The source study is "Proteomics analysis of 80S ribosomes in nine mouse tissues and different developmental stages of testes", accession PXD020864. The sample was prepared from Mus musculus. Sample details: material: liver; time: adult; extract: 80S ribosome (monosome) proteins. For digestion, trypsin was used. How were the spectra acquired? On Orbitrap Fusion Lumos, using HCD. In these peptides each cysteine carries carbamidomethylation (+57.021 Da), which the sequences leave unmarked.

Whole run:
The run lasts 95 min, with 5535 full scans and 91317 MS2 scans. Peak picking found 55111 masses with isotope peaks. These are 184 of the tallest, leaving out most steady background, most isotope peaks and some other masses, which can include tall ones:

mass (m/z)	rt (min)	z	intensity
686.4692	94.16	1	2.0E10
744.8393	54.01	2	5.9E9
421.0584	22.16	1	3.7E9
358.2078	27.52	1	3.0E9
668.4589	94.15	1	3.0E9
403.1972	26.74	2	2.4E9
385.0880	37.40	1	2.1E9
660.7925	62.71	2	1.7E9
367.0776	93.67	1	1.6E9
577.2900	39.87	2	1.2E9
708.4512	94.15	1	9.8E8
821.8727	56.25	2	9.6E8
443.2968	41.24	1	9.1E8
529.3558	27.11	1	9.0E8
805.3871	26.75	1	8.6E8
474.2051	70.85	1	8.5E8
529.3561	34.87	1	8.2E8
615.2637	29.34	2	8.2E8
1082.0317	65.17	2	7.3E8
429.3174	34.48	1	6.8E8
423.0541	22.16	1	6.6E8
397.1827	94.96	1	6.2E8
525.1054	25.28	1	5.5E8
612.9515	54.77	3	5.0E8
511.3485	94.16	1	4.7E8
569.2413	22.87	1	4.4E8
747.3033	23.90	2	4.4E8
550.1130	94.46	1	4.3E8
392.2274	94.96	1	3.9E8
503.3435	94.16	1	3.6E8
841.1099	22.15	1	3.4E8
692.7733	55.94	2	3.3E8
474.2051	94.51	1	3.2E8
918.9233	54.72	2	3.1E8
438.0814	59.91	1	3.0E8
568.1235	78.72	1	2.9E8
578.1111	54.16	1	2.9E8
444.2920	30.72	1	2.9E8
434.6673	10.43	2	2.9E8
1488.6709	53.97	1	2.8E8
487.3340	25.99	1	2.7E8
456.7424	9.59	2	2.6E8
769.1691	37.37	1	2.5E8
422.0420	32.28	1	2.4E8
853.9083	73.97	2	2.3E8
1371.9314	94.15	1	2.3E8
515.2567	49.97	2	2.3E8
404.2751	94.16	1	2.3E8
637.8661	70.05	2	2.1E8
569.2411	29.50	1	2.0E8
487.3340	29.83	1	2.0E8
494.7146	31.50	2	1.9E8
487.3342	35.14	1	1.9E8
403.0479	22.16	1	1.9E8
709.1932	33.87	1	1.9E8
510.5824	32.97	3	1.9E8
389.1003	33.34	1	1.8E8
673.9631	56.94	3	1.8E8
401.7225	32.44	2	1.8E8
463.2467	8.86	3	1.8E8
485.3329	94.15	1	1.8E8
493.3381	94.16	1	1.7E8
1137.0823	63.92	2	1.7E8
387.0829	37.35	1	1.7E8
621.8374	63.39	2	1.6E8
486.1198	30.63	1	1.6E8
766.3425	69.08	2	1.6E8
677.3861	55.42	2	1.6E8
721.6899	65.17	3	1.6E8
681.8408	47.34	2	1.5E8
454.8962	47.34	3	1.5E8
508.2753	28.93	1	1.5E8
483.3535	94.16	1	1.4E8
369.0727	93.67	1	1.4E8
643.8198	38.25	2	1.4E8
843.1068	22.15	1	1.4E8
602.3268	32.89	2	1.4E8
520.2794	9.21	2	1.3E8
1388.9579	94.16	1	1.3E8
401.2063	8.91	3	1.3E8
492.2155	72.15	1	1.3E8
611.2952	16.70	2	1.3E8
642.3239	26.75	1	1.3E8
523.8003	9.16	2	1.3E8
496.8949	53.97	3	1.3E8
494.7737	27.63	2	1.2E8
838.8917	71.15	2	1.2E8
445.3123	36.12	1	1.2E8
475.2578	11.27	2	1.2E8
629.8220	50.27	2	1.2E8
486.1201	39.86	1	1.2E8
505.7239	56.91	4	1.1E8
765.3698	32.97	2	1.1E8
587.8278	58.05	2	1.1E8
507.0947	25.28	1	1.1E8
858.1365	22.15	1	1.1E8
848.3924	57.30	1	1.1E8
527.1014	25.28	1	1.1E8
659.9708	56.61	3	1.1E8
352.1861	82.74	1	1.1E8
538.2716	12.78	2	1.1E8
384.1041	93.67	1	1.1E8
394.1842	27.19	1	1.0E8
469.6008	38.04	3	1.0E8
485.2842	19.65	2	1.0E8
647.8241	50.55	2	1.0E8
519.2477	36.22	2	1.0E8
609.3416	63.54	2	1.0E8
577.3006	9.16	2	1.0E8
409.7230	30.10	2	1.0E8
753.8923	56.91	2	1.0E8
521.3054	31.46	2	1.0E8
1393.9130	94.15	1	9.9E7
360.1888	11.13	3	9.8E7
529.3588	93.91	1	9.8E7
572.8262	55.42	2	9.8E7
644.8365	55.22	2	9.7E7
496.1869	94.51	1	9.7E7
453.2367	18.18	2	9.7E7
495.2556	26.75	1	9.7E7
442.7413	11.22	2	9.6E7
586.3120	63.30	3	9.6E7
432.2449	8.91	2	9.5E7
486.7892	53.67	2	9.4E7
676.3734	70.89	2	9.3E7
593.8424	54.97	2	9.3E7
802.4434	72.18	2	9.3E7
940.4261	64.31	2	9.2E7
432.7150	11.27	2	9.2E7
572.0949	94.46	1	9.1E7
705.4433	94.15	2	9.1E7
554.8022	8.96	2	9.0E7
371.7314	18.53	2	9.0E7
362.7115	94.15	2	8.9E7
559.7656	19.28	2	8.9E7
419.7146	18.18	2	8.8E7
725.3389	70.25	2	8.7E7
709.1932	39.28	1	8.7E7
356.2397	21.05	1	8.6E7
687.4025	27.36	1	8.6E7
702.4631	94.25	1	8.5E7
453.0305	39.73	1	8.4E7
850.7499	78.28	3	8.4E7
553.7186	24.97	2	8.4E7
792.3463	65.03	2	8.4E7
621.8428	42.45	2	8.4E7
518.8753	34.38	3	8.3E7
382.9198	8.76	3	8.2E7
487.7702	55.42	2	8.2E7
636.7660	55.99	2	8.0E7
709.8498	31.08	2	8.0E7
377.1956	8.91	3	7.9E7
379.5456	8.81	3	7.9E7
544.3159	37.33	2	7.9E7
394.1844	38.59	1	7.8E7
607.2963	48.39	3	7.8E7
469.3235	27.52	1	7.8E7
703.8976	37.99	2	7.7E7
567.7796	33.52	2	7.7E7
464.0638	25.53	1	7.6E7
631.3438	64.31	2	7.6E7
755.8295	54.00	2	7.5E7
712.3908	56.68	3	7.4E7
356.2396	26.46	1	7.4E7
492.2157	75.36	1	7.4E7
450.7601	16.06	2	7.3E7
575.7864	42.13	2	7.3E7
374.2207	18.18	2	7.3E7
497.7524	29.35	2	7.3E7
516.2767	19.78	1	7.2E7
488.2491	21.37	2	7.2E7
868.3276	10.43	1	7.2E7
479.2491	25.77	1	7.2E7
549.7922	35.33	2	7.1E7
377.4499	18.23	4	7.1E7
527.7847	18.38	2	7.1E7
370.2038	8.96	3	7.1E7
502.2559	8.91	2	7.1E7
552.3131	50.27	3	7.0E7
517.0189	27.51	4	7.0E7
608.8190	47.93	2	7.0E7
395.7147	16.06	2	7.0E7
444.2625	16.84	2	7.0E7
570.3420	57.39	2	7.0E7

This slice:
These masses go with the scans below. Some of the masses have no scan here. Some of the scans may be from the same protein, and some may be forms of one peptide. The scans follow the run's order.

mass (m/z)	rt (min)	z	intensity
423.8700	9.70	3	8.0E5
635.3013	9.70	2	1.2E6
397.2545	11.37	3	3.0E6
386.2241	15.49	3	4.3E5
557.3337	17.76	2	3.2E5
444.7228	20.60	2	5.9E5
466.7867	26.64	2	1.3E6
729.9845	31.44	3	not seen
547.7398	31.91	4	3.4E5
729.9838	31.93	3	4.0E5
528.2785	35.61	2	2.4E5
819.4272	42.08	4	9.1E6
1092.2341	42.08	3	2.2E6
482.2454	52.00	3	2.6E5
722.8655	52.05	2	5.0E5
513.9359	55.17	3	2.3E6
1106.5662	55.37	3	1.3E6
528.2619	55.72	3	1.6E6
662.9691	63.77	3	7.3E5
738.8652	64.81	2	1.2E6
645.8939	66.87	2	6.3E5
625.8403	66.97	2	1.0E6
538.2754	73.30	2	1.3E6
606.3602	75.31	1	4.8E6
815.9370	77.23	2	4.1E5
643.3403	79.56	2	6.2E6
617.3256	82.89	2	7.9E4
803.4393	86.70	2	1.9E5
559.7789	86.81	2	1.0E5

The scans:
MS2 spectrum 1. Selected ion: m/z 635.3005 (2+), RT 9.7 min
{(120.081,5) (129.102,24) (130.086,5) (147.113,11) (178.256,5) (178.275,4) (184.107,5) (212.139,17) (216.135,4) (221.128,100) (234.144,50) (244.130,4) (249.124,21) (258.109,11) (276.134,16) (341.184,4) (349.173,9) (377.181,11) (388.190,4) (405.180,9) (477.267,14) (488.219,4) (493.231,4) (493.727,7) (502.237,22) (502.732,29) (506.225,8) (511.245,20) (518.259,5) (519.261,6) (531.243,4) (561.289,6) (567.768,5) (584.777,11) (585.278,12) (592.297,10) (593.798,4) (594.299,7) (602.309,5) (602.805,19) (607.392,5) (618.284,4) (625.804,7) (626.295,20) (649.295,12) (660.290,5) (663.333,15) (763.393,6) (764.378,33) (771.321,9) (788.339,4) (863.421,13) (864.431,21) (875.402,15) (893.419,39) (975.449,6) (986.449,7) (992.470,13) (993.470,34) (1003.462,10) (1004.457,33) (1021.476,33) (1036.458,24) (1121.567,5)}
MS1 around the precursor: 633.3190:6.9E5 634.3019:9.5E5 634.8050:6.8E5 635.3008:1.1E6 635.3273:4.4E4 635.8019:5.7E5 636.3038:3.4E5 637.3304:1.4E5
Matches:
#1 TFQETADKDSK, secure
Fragment ions: 120.081: immonium F; 129.102: y1-H2O; 130.086: y1-NH3; 147.113: y1; 216.135: y2-H2O; 221.128: a2; 234.144: y2; 244.130: int DK; 249.124: b2; 258.109: int QE; 276.134: int FQ; 349.173: y3; 377.181: b3; 405.180: int FQE; 477.267: y4; 488.219: b4-H2O; 502.237: y9-H2O++; 502.732: y9-NH3++; 506.225: b4; 511.245: y9++; 584.777: y10++; 585.278: y10++ M+1; 592.297: y5; 626.295: precursor-H2O++; 660.290: b6-H2O; 663.333: y6; 764.378: y7; 875.402: y8-H2O; 893.419: y8; 1003.462: y9-H2O; 1004.457: y9-NH3; 1021.476: y9; 1036.458: b9

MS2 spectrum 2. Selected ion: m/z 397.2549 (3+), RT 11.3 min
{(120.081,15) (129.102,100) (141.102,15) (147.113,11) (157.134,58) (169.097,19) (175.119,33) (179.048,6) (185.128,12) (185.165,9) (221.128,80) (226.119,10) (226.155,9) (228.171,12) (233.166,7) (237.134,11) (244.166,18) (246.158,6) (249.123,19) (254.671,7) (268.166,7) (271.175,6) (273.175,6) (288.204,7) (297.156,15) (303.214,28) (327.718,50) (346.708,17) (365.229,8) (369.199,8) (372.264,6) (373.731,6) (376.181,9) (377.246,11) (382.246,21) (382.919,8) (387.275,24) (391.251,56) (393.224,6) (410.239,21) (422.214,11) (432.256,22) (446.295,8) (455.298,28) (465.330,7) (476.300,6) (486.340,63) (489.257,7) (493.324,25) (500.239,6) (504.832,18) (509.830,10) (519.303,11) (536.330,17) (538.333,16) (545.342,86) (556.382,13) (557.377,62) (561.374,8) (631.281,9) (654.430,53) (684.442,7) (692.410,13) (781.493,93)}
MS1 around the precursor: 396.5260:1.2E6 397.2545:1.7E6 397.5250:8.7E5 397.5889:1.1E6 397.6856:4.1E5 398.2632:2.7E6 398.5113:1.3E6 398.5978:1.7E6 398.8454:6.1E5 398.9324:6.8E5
Matches:
#1 K(carb)KVHPAVVIR, uncertain
#2 KK(carb)VHPAVVIR, outside chance
#3 (carb)-KKVHPAVVIR, outside chance
Too few site-determining ions to place the modification firmly.
Fragment ions under the best match: 175.119: y1; 268.166: int PAV; 271.175: y2-NH3; 288.204: y2; 327.718: y6++; 365.229: int KVH; 382.246: b3-NH3; 387.275: y3; 391.251: precursor-H2O+++; 486.340: y4; 509.830: y9++; 519.303: b4-NH3; 536.330: b4; 557.377: y5; 654.430: y6

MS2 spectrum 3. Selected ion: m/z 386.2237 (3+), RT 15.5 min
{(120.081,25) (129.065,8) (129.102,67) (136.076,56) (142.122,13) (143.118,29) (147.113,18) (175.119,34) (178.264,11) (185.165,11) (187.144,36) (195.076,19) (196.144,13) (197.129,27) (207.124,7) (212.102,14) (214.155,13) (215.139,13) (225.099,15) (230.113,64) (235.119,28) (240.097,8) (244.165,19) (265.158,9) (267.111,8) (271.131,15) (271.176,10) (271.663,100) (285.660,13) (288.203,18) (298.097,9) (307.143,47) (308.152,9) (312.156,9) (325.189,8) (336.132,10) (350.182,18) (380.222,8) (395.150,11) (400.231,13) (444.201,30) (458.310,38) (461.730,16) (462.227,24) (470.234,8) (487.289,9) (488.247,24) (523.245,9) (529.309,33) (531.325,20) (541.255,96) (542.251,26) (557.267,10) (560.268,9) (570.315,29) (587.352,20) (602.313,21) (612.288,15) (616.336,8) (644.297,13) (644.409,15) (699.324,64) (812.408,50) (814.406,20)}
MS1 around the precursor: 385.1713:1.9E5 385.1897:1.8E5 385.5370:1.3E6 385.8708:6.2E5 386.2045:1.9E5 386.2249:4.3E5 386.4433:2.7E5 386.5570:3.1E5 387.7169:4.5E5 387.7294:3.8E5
Matches:
#1 IRYHEAVLR, secure
Fragment ions: 136.076: immonium Y; 175.119: y1; 271.176: y2-NH3; 285.660: b4++; 288.203: y2; 350.182: b5++; 380.222: precursor-H2O+++; 458.310: y4; 570.315: b4; 587.352: y5
Apparently also in the isolation window: ITQLSAPHCK (3+, m/z 385.54): 147.113: y1; 215.139: b2; 307.143: y2; 444.201: y3; 541.255: y4; 612.288: y5; 699.324: y6; 812.408: y7

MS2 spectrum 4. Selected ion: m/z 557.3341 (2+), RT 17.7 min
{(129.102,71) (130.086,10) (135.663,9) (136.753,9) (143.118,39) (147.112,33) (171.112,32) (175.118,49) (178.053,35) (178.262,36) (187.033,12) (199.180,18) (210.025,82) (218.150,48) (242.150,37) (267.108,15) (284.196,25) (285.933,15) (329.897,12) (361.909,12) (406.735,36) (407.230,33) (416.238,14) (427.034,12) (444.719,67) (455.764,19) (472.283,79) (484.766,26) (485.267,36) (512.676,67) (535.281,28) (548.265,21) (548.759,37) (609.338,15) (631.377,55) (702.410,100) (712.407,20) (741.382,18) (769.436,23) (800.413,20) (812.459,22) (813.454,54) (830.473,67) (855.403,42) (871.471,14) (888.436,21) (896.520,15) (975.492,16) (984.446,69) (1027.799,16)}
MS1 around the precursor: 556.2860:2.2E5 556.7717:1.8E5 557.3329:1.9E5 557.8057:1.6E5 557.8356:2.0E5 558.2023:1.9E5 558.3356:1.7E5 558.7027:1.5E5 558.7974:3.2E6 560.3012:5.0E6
Matches:
#1 GLIQAGKVEAK, secure
Fragment ions: 129.102: y1-H2O; 130.086: y1-NH3; 143.118: a2; 147.112: y1; 171.112: b2; 218.150: y2; 284.196: b3; 406.735: y8-H2O++; 407.230: y8-NH3++; 472.283: y9++; 631.377: y6; 702.410: y7; 812.459: y8-H2O; 813.454: y8-NH3; 830.473: y8; 896.520: b9

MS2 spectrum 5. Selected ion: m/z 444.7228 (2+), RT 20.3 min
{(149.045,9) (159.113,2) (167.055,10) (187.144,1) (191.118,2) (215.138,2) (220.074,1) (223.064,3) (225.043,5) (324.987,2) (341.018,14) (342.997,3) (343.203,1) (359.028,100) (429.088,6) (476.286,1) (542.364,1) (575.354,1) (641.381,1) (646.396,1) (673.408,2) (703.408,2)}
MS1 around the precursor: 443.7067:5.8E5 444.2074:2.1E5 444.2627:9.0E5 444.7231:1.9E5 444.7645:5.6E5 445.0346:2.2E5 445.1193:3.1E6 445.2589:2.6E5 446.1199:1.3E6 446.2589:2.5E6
Matches:
#1 CSPFHLK, uncertain
Fragment ions: 220.074: a2; 641.381: y5

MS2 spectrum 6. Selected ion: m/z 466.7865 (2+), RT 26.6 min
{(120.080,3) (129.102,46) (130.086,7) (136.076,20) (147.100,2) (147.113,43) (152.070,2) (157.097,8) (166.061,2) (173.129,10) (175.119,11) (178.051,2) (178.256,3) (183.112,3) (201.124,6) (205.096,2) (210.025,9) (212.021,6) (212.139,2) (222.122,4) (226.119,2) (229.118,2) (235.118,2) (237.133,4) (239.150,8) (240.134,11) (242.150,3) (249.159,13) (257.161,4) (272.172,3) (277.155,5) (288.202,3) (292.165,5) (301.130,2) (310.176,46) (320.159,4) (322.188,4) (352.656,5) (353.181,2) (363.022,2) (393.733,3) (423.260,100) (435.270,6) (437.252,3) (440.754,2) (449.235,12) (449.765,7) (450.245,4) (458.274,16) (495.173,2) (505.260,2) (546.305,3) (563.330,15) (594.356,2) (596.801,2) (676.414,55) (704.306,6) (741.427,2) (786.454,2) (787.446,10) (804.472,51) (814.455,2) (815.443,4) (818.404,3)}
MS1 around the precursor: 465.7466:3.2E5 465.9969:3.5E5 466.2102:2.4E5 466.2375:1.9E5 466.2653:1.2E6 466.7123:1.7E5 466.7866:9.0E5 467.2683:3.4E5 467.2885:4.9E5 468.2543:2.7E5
Matches:
#1 KQLQLFR, secure
Fragment ions: 120.080: immonium F; 175.119: y1; 239.150: b2-H2O; 240.134: b2-NH3; 257.161: b2; 322.188: y2; 435.270: y3; 458.274: precursor-NH3++; 546.305: y4-NH3; 563.330: y4; 594.356: b5-NH3; 676.414: y5; 741.427: b6-NH3; 787.446: y6-NH3; 804.472: y6

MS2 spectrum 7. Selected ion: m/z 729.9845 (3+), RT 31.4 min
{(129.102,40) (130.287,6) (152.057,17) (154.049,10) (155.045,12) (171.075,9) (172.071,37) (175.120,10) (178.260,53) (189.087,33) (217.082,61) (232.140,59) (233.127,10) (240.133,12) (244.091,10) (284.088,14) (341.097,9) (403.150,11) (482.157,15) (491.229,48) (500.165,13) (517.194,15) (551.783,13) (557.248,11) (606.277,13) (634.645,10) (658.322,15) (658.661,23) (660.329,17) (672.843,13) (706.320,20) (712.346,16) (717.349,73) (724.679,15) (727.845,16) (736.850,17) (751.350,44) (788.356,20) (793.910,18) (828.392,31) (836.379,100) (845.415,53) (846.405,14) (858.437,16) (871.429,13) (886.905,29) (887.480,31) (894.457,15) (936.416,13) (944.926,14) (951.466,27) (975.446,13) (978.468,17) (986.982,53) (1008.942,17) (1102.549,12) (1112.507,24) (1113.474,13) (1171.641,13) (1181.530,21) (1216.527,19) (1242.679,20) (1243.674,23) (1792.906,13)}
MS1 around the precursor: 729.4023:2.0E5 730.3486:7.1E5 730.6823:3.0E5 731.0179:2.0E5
Matches:
#1 GNEDTPYEAVHSHPYPCSK, secure
Fragment ions: 129.102: y1-H2O; 155.045: b2-NH3; 172.071: b2; 284.088: b3-NH3; 491.229: y4; 500.165: b5-NH3; 517.194: b5; 606.277: y10++; 706.320: y12++; 751.350: y6; 836.379: y14++; 886.905: y15++; 975.446: y8; 1008.942: y17++; 1112.507: y9
Apparently also in the isolation window: SEADAEKNLEEKQGAEIDGR (3+, m/z 730.35): 175.120: y1; 217.082: b2; 232.140: y2; 660.329: y6; 717.349: y7; 845.415: y8; 1102.549: y10; 1216.527: b11

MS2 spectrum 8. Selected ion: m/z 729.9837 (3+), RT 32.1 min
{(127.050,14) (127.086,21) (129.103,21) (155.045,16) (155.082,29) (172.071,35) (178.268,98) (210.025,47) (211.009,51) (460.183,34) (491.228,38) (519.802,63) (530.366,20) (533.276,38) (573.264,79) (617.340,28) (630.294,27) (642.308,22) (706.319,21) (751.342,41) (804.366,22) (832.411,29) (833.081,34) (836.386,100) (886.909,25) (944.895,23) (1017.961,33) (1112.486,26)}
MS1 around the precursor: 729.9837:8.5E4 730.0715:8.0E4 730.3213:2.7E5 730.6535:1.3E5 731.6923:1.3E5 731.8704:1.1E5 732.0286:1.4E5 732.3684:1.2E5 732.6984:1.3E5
The same precursor as scan 7. Recurring here: scan 7's b2, y4, y6, y9, y12++, y14++ and y15++.
Matches:
#1 GNEDTPYEAVHSHPYPCSK, probable
Fragment ions: 129.103: y1-H2O; 155.045: b2-NH3; 172.071: b2; 491.228: y4; 706.319: y12++; 751.342: y6; 836.386: y14++; 886.909: y15++; 1112.486: y9

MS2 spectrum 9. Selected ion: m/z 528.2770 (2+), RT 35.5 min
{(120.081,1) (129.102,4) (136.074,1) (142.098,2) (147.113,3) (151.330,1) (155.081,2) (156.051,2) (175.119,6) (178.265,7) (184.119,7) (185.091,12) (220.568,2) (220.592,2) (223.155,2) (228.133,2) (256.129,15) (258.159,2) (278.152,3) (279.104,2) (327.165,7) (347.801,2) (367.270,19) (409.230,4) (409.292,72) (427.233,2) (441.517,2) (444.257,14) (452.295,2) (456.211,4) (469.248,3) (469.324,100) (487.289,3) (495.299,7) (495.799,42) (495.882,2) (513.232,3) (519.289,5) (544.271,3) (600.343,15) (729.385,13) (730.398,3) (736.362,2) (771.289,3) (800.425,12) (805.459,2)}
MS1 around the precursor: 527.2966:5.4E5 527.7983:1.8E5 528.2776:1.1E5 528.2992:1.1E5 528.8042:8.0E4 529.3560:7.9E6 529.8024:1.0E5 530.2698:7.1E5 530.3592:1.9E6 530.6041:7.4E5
Matches:
#1 (ac)-AAAAEGVPATR, secure
Fragment ions: 175.119: y1; 185.091: b2; 228.133: a3; 256.129: b3; 258.159: y2-H2O; 327.165: b4; 427.233: y4-NH3; 444.257: y4; 456.211: b5; 513.232: b6; 600.343: y6; 729.385: y7; 800.425: y8

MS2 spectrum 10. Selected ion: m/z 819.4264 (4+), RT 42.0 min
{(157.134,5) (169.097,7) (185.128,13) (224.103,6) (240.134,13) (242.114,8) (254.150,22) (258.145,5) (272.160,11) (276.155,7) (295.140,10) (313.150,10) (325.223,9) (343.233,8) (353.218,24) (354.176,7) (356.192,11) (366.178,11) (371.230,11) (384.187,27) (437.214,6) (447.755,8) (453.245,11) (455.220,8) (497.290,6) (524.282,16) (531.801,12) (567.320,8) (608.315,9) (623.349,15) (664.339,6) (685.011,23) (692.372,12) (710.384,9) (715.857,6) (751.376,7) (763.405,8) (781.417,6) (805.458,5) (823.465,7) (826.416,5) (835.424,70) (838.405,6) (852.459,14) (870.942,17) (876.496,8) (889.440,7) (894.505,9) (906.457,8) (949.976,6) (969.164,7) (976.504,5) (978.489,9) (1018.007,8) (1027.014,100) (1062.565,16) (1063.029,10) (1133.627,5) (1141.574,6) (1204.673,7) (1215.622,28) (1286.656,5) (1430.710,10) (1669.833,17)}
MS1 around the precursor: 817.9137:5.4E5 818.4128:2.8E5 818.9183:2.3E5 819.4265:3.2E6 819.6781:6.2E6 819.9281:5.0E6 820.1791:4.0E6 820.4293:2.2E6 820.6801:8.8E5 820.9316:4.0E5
Matches:
#1 LASVPAGGAVAVSAAPGSAAPAAGSAPAAAEEKKDEK, secure
Fragment ions: 157.134: a2; 169.097: int PA; 185.128: b2; 224.103: int PGS-H2O; 240.134: int AAP; 242.114: int PGS; 254.150: b3-H2O; 258.145: y2-H2O; 272.160: b3; 276.155: y2; 313.150: int APGS; 343.233: a4; 353.218: b4-H2O; 354.176: int PAGGA; 371.230: b4; 384.187: int PGSAA; 453.245: int PAGGAV; 608.315: y11++; 685.011: y22+++; 715.857: y14++; 751.376: y15++; 805.458: b10-H2O; 823.465: b10; 826.416: y17-H2O++; 835.424: y17++; 870.942: y18++; 876.496: b11-H2O; 894.505: b11; 906.457: y19++; 949.976: y20++; 976.504: y8; 978.489: y21++; 1018.007: y22-H2O++; 1027.014: y22++; 1133.627: b14-H2O; 1141.574: y25++; 1204.673: b15-H2O; 1215.622: y11; 1286.656: y12; 1430.710: y14; 1669.833: y17

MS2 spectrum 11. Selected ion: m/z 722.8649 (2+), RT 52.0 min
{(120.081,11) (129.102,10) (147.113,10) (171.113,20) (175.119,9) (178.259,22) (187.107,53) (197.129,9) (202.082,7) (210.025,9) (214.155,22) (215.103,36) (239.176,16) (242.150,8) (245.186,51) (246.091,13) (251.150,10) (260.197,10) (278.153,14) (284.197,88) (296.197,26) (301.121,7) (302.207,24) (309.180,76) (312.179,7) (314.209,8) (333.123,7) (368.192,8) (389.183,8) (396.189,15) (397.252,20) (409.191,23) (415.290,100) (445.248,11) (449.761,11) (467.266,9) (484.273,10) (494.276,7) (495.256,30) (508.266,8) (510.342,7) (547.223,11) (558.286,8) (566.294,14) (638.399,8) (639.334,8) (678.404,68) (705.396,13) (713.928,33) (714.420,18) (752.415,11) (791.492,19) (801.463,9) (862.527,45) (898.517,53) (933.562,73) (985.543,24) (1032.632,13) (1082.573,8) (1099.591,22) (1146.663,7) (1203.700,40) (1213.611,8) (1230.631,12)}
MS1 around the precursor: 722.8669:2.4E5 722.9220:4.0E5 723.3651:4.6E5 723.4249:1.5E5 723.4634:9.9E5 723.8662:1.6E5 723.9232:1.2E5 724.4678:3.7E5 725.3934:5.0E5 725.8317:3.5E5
Matches:
#1 DVMNSPYQIHIK, secure
Fragment ions: 129.102: y1-H2O; 147.113: y1; 187.107: a2; 215.103: b2; 260.197: y2; 333.123: int MNS; 389.183: int PYQ; 397.252: y3; 449.761: y7++; 484.273: y8-H2O++; 510.342: y4; 547.223: b5; 638.399: y5; 752.415: int PYQIHI; 801.463: y6; 898.517: y7; 985.543: y8; 1082.573: y9-NH3; 1099.591: y9; 1213.611: y10-NH3; 1230.631: y10

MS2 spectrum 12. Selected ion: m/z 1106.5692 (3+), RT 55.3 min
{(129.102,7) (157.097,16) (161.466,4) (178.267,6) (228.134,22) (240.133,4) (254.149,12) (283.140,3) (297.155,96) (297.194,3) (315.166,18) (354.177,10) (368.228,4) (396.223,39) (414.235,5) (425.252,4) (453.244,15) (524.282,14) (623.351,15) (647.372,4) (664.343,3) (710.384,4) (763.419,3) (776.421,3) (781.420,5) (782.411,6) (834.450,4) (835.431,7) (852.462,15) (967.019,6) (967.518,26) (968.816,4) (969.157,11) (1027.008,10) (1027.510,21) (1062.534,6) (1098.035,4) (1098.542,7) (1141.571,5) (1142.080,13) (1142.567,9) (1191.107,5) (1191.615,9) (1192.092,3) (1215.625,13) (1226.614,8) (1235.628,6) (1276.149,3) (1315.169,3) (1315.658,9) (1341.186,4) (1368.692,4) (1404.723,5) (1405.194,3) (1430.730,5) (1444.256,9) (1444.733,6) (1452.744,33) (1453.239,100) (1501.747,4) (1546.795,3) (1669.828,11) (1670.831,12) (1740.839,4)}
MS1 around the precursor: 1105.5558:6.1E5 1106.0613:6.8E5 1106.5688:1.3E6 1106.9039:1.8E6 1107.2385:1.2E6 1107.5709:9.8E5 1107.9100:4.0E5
Relative to scan 10, the neutral mass is about 43.01 Da heavier. The peaks in common include that scan's y11, y14, y17, y17++, y22++ and y25++. Shifted by that mass: scan 10's b2 to 228.134, b3 to 315.166, b4 to 414.235.
Matches:
#1 (carb)-LASVPAGGAVAVSAAPGSAAPAAGSAPAAAEEKKDEK, probable
Fragment ions: 129.102: a1; 157.097: b1; 228.134: b2; 240.133: int AAP; 283.140: int PAGG; 297.155: b3-H2O; 315.166: b3; 354.177: int PAGGA; 396.223: b4-H2O; 414.235: b4; 453.244: int PAGGAV; 647.372: y5; 776.421: y6; 835.431: y17++; 1027.008: y22++; 1027.510: y22++ M+1; 1062.534: y23++; 1098.035: y24++; 1098.542: y24++ M+1; 1141.571: y25++; 1191.107: y26++; 1191.615: y26++ M+1; 1215.625: y11; 1226.614: y27++; 1276.149: y28++; 1368.692: y31++; 1430.730: y14; 1452.744: y33++; 1453.239: y33++ M+1; 1501.747: y15; 1669.828: y17; 1670.831: y17 M+1

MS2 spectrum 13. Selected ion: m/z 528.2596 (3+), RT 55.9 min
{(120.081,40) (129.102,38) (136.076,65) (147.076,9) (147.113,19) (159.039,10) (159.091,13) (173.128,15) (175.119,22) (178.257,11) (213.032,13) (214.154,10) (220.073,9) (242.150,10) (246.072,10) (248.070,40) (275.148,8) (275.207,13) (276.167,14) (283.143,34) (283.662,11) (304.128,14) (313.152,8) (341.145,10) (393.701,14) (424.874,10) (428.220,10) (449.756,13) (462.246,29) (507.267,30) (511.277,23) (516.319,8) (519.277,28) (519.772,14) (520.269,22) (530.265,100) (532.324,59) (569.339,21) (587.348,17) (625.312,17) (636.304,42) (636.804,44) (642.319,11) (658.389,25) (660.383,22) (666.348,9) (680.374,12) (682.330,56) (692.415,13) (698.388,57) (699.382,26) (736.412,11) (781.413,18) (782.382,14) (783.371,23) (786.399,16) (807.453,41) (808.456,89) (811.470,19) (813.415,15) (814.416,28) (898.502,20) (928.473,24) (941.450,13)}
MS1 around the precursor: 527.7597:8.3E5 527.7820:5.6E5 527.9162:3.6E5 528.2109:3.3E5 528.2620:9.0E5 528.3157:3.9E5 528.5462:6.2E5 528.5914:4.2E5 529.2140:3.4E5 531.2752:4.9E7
Matches:
#1 RPAWMGTTGYWTR, probable
Fragment ions: 136.076: immonium Y; 159.091: immonium W; 175.119: y1; 276.167: y2; 313.152: y4++; 462.246: y3; 511.277: b4; 625.312: y4; 642.319: b5; 682.330: y5; 782.382: b7-H2O; 783.371: y6; 941.450: y8

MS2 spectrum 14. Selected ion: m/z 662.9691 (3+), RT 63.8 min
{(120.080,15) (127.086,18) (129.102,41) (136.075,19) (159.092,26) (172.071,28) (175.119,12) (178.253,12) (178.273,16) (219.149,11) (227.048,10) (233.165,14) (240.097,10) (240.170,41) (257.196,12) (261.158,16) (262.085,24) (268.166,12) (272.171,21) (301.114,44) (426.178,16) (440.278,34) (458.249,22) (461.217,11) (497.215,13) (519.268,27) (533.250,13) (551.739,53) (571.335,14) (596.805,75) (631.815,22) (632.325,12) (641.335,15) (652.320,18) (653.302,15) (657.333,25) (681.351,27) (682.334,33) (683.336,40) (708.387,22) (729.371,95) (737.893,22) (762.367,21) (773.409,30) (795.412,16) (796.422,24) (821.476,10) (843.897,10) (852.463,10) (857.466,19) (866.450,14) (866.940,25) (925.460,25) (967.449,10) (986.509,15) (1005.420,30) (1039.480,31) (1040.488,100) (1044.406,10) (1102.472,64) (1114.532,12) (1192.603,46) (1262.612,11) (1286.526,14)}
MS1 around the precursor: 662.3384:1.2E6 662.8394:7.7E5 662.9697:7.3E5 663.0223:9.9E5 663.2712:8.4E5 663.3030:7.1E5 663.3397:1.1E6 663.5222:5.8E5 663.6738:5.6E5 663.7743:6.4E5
Matches:
#1 NGEYAMEPNCLHIWPR, secure
Fragment ions: 136.075: immonium Y; 159.092: immonium W; 172.071: b2; 175.119: y1; 272.171: y2; 301.114: b3; 458.249: y3; 571.335: y4; 596.805: y9++; 652.320: y10-H2O++; 708.387: y5; 762.367: y12++; 821.476: y6; 843.897: y13++; 1192.603: y9
Apparently also in the isolation window: QQWALVEFEKPVTCPR (3+, m/z 663.34): 533.250: y4; 729.371: y6; 857.466: y7; 986.509: y8; 1262.612: y10

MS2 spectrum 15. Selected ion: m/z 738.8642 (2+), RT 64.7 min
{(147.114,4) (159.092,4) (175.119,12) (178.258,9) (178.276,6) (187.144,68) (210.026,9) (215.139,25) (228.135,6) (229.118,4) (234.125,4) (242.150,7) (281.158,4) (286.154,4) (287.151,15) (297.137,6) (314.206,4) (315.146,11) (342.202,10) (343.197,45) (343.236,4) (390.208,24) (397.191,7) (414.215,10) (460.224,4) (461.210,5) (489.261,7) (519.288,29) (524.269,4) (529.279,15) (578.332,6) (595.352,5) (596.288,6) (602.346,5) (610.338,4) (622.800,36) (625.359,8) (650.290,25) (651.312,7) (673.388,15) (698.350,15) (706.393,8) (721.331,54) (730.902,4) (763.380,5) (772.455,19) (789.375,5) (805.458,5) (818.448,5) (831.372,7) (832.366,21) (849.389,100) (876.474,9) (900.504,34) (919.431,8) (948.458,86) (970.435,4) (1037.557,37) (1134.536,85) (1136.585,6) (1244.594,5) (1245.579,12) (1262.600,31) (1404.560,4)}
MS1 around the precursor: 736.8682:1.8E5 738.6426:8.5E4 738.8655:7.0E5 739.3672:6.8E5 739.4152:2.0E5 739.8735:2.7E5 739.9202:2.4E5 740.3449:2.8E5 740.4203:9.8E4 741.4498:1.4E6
Matches:
#1 TIQWVQAMEGSAR, secure
Fragment ions: 159.092: immonium W; 175.119: y1; 187.144: a2; 215.139: b2; 228.135: int VQ; 242.150: int IQ; 286.154: int WV; 287.151: int QW-CO; 315.146: int QW; 343.197: b3; 390.208: y4; 414.215: int QWV; 529.279: b4; 610.338: b5-H2O; 622.800: y11-H2O++; 650.290: y6; 721.331: y7; 831.372: y8-H2O; 832.366: y8-NH3; 849.389: y8; 948.458: y9; 1134.536: y10; 1244.594: y11-H2O; 1245.579: y11-NH3; 1262.600: y11
Apparently also in the isolation window: LDIVHQVAIWQR (2+, m/z 739.42): 229.118: b2; 342.202: b3; 489.261: y3; 578.332: b5; 602.346: y4; 706.393: b6; 805.458: b7; 900.504: y7

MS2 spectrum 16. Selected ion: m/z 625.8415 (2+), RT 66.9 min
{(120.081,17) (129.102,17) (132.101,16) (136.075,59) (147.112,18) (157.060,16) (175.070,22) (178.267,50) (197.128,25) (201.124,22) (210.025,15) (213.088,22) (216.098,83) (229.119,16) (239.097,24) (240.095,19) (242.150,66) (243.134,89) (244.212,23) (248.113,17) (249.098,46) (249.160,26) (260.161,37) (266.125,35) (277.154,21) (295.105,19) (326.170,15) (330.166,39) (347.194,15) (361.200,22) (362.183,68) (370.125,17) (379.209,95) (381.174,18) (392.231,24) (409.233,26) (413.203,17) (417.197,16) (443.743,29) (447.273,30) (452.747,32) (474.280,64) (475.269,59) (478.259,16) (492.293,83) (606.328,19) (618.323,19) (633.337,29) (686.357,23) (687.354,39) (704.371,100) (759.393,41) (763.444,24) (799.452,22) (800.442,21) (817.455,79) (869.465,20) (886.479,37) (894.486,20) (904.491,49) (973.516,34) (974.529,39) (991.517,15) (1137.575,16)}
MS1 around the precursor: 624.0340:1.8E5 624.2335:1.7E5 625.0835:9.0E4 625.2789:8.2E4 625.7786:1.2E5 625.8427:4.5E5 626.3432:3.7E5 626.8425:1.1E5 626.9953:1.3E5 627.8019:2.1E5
Matches:
#1 QHLLPDLSSQL, secure
Fragment ions: 132.101: y1; 157.060: int SS-H2O; 175.070: int SS; 201.124: int LS; 213.088: int PD; 216.098: int SQ; 229.119: int DL; 242.150: y2-H2O; 243.134: y2-NH3; 248.113: b2-H2O; 249.098: b2-NH3; 260.161: y2; 266.125: b2; 326.170: int LPD; 330.166: y3-NH3; 347.194: y3; 361.200: b3-H2O; 362.183: b3-NH3; 379.209: b3; 409.233: b7++; 413.203: int PDLS; 417.197: y4-NH3; 443.743: b8-H2O++; 452.747: b8++; 474.280: b4-H2O; 475.269: b4-NH3; 492.293: b4; 686.357: b6-H2O; 687.354: b6-NH3; 704.371: b6; 759.393: y7; 799.452: b7-H2O; 817.455: b7; 886.479: b8-H2O; 904.491: b8; 973.516: b9-H2O; 991.517: b9

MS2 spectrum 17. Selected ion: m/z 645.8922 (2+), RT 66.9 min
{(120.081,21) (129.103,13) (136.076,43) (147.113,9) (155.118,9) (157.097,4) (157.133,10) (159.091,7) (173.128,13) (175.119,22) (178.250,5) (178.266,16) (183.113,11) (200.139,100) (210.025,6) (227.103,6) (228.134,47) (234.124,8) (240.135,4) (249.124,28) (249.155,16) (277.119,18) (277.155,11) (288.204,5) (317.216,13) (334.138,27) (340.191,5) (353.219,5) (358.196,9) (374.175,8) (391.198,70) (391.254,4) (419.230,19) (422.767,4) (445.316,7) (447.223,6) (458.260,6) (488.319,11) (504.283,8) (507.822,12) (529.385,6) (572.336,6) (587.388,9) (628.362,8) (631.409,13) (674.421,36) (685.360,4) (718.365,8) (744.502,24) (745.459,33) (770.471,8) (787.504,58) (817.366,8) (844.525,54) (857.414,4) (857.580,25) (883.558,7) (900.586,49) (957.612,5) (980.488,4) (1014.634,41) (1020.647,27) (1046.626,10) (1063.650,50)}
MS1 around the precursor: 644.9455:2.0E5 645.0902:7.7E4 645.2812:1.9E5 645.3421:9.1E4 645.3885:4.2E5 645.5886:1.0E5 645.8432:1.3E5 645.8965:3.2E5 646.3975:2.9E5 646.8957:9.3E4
Matches:
#1 NLYIISVK(carb)GIK, probable
Fragment ions: 129.103: y1-H2O; 136.076: immonium Y; 147.113: y1; 200.139: a2; 228.134: b2; 277.155: int LY; 317.216: y3; 374.175: b3-NH3; 391.198: b3; 488.319: y4; 504.283: b4; 587.388: y5; 674.421: y6; 770.471: y7-NH3; 787.504: y7; 883.558: y8-NH3; 900.586: y8; 1046.626: y9-NH3; 1063.650: y9

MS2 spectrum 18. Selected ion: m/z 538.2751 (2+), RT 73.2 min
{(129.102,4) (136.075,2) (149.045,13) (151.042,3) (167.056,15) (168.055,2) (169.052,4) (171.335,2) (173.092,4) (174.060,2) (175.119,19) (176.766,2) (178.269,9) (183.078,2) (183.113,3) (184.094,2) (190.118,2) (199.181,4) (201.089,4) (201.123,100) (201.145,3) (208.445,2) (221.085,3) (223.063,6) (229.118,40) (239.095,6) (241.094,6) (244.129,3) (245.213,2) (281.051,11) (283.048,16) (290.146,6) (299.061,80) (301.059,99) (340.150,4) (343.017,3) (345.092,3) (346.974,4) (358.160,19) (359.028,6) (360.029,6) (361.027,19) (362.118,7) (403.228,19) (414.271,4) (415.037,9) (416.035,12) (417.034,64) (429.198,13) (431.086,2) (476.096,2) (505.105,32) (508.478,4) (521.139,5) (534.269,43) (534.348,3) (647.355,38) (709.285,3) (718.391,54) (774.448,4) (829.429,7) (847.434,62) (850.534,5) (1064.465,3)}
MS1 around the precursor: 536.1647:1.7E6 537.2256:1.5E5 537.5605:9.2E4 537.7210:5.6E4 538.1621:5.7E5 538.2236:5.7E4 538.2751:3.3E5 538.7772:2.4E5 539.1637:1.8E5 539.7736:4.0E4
Matches:
#1 DLEALMLDR, secure
Fragment ions: 173.092: int EA-CO; 175.119: y1; 183.078: int EA-H2O; 201.089: int EA; 201.123: a2; 229.118: b2; 290.146: y2; 340.150: b3-H2O; 358.160: b3; 403.228: y3; 429.198: b4; 534.269: y4; 647.355: y5; 718.391: y6; 829.429: y7-H2O; 847.434: y7

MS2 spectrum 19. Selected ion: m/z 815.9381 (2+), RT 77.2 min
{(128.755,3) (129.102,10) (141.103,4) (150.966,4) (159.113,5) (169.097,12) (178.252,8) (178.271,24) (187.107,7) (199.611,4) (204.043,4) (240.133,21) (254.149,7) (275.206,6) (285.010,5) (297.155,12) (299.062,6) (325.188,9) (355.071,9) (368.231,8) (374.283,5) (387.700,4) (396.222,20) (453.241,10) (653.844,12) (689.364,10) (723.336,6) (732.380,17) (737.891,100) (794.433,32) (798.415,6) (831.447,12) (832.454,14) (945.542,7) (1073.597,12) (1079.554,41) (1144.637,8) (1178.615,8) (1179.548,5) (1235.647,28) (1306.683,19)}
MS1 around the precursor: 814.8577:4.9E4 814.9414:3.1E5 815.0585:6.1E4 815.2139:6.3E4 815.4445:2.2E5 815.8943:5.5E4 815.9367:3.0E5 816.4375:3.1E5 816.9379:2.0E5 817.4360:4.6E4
Matches:
#1 (carb)-LPAAGVGDMVMATVKK, probable
Fragment ions: 129.102: a1; 141.103: int PA-CO; 169.097: int PA; 240.133: int PAA; 254.149: b2; 275.206: y2; 297.155: int PAAG; 325.188: b3; 368.231: a4; 396.222: b4; 453.241: b5; 653.844: y13++; 689.364: y14++; 737.891: y15++; 1079.554: y10; 1178.615: y11; 1235.647: y12; 1306.683: y13

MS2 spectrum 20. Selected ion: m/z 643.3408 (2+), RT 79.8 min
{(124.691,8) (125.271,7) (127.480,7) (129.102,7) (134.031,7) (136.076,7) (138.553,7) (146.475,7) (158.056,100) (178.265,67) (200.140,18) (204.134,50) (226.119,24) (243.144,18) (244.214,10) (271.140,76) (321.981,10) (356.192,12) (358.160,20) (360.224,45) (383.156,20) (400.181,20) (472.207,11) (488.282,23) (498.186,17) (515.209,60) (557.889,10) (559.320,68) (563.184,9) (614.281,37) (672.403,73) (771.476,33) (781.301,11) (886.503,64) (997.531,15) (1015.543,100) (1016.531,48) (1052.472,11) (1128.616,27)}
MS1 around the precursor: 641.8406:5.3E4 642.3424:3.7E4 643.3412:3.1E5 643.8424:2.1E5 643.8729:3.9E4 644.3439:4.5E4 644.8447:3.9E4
Matches:
#1 (carb)-NIEDVIAQGVGK, probable
Fragment ions: 129.102: y1-H2O; 158.056: b1; 204.134: y2; 243.144: a2; 271.140: b2; 356.192: int AQGV; 358.160: int IED; 360.224: y4; 383.156: b3-NH3; 400.181: b3; 488.282: y5; 498.186: b4-NH3; 515.209: b4; 559.320: y6; 614.281: b5; 672.403: y7; 771.476: y8; 886.503: y9; 997.531: y10-H2O; 1015.543: y10; 1128.616: y11

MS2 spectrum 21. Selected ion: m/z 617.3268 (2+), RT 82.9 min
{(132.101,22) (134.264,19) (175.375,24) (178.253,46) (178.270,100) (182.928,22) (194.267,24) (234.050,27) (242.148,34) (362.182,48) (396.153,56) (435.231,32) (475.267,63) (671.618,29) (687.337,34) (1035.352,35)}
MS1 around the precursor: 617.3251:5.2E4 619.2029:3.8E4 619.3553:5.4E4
Compared with scan 16, the neutral mass is about 17.03 Da lighter. Shared peaks include that scan's y1. Moved by the same mass: that scan's b3 to 362.182, b4 to 475.267, b6 to 687.337.
Matches:
#1 (pyro)-QHLLPDLSSQL, probable
Fragment ions: 132.101: y1; 242.148: y2-H2O; 362.182: b3; 435.231: b8-H2O++; 475.267: b4; 687.337: b6

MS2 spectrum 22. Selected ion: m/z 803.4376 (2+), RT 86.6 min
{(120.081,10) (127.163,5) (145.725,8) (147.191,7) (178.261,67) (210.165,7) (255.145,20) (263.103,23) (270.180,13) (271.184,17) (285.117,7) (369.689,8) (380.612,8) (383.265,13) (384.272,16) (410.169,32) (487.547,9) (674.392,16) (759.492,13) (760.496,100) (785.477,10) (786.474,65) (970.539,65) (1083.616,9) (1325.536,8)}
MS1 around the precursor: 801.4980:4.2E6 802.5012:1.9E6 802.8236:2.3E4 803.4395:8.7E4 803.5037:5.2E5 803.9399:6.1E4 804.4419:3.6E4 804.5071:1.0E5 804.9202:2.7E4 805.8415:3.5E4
Matches:
#1 DFFLLPAQPMISVK, probable
Fragment ions: 120.081: immonium F; 263.103: b2; 410.169: b3; 674.392: y6; 970.539: y9; 1083.616: y10

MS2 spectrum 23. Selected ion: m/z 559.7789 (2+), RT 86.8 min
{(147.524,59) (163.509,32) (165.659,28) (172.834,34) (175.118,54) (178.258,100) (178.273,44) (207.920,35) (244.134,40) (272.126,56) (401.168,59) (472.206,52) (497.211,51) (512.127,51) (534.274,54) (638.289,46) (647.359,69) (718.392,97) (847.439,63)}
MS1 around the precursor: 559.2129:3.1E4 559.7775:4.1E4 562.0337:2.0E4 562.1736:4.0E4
Relative to scan 18, the neutral mass is about 43.01 Da heavier. The peaks in common include scan 18's y1, y4, y5, y6 and y7. Moved by the same mass: scan 18's b2 to 272.126, b3 to 401.168, b4 to 472.206.
Matches:
#1 (carb)-DLEALMLDR, probable
Fragment ions: 175.118: y1; 272.126: b2; 401.168: b3; 472.206: b4; 534.274: y4; 647.359: y5; 718.392: y6; 847.439: y7

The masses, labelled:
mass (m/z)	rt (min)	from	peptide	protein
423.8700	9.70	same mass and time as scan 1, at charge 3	TFQETADKDSK	Baat
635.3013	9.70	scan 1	TFQETADKDSK	Baat
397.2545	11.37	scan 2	K(carb)KVHPAVVIR (site uncertain)	Rpl23
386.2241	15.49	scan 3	IRYHEAVLR	Kmo
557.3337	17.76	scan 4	GLIQAGKVEAK	Pycr3
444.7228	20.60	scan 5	CSPFHLK (uncertain)	Kmo, if the peptide is right
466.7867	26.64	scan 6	KQLQLFR	Nat8f1 (or a close relative)
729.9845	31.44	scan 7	GNEDTPYEAVHSHPYPCSK	Hsd3b7
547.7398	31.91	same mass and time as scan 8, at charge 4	GNEDTPYEAVHSHPYPCSK	Hsd3b7
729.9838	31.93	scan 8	GNEDTPYEAVHSHPYPCSK	Hsd3b7
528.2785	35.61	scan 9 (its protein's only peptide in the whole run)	(ac)-AAAAEGVPATR	Bloc1s2 (rests on one peptide)
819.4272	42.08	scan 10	LASVPAGGAVAVSAAPGSAAPAAGSAPAAAEEKKDEK	Rplp2
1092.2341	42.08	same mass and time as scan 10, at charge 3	LASVPAGGAVAVSAAPGSAAPAAGSAPAAAEEKKDEK	Rplp2
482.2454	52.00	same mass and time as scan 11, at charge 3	DVMNSPYQIHIK	Baat
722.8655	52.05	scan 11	DVMNSPYQIHIK	Baat
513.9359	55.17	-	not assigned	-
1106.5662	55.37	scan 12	(carb)-LASVPAGGAVAVSAAPGSAAPAAGSAPAAAEEKKDEK	Rplp2
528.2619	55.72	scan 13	RPAWMGTTGYWTR	Kmo
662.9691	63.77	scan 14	NGEYAMEPNCLHIWPR	Kmo
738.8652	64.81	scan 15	TIQWVQAMEGSAR	Hsd3b7
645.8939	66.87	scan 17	NLYIISVK(carb)GIK	Rpl23
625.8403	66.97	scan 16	QHLLPDLSSQL	Baat
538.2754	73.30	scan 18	DLEALMLDR	Pgm1
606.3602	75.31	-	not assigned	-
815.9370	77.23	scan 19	(carb)-LPAAGVGDMVMATVKK	Rpl23
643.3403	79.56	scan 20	(carb)-NIEDVIAQGVGK	Rplp2
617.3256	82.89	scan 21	(pyro)-QHLLPDLSSQL	Baat
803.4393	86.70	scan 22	DFFLLPAQPMISVK	Kmo
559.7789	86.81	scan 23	(carb)-DLEALMLDR	Pgm1

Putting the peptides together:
- Scans 1, 11, 16 and 21: 3 peptides of Bile acid-CoA:amino acid N-acyltransferase (Baat, Q91X34). These scans cover residues 95-106, 298-308 and 410-420 of its 420 residues.
- Scans 2, 17 and 19: 3 peptides of Large ribosomal subunit protein uL14 (Rpl23, P62830). These scans cover residues 36-46, 52-67 and 74-83 of its 140 residues.
- Scans 3, 13, 14 and 22: 4 peptides of Kynurenine 3-monooxygenase (Kmo, Q91WN4). These scans cover residues 203-218, 276-289, 406-414 and 455-467 of its 479 residues. Scan 5 may belong here too.
- Scans 7, 8 and 15: 2 peptides of 3 beta-hydroxysteroid dehydrogenase type 7 (Hsd3b7, Q9EQC1). These scans cover residues 145-163 and 357-369 of its 369 residues.
- Scans 10, 12 and 20: 2 peptides of Large ribosomal subunit protein P2 (Rplp2, P99027). These scans cover residues 50-98 of its 115 residues.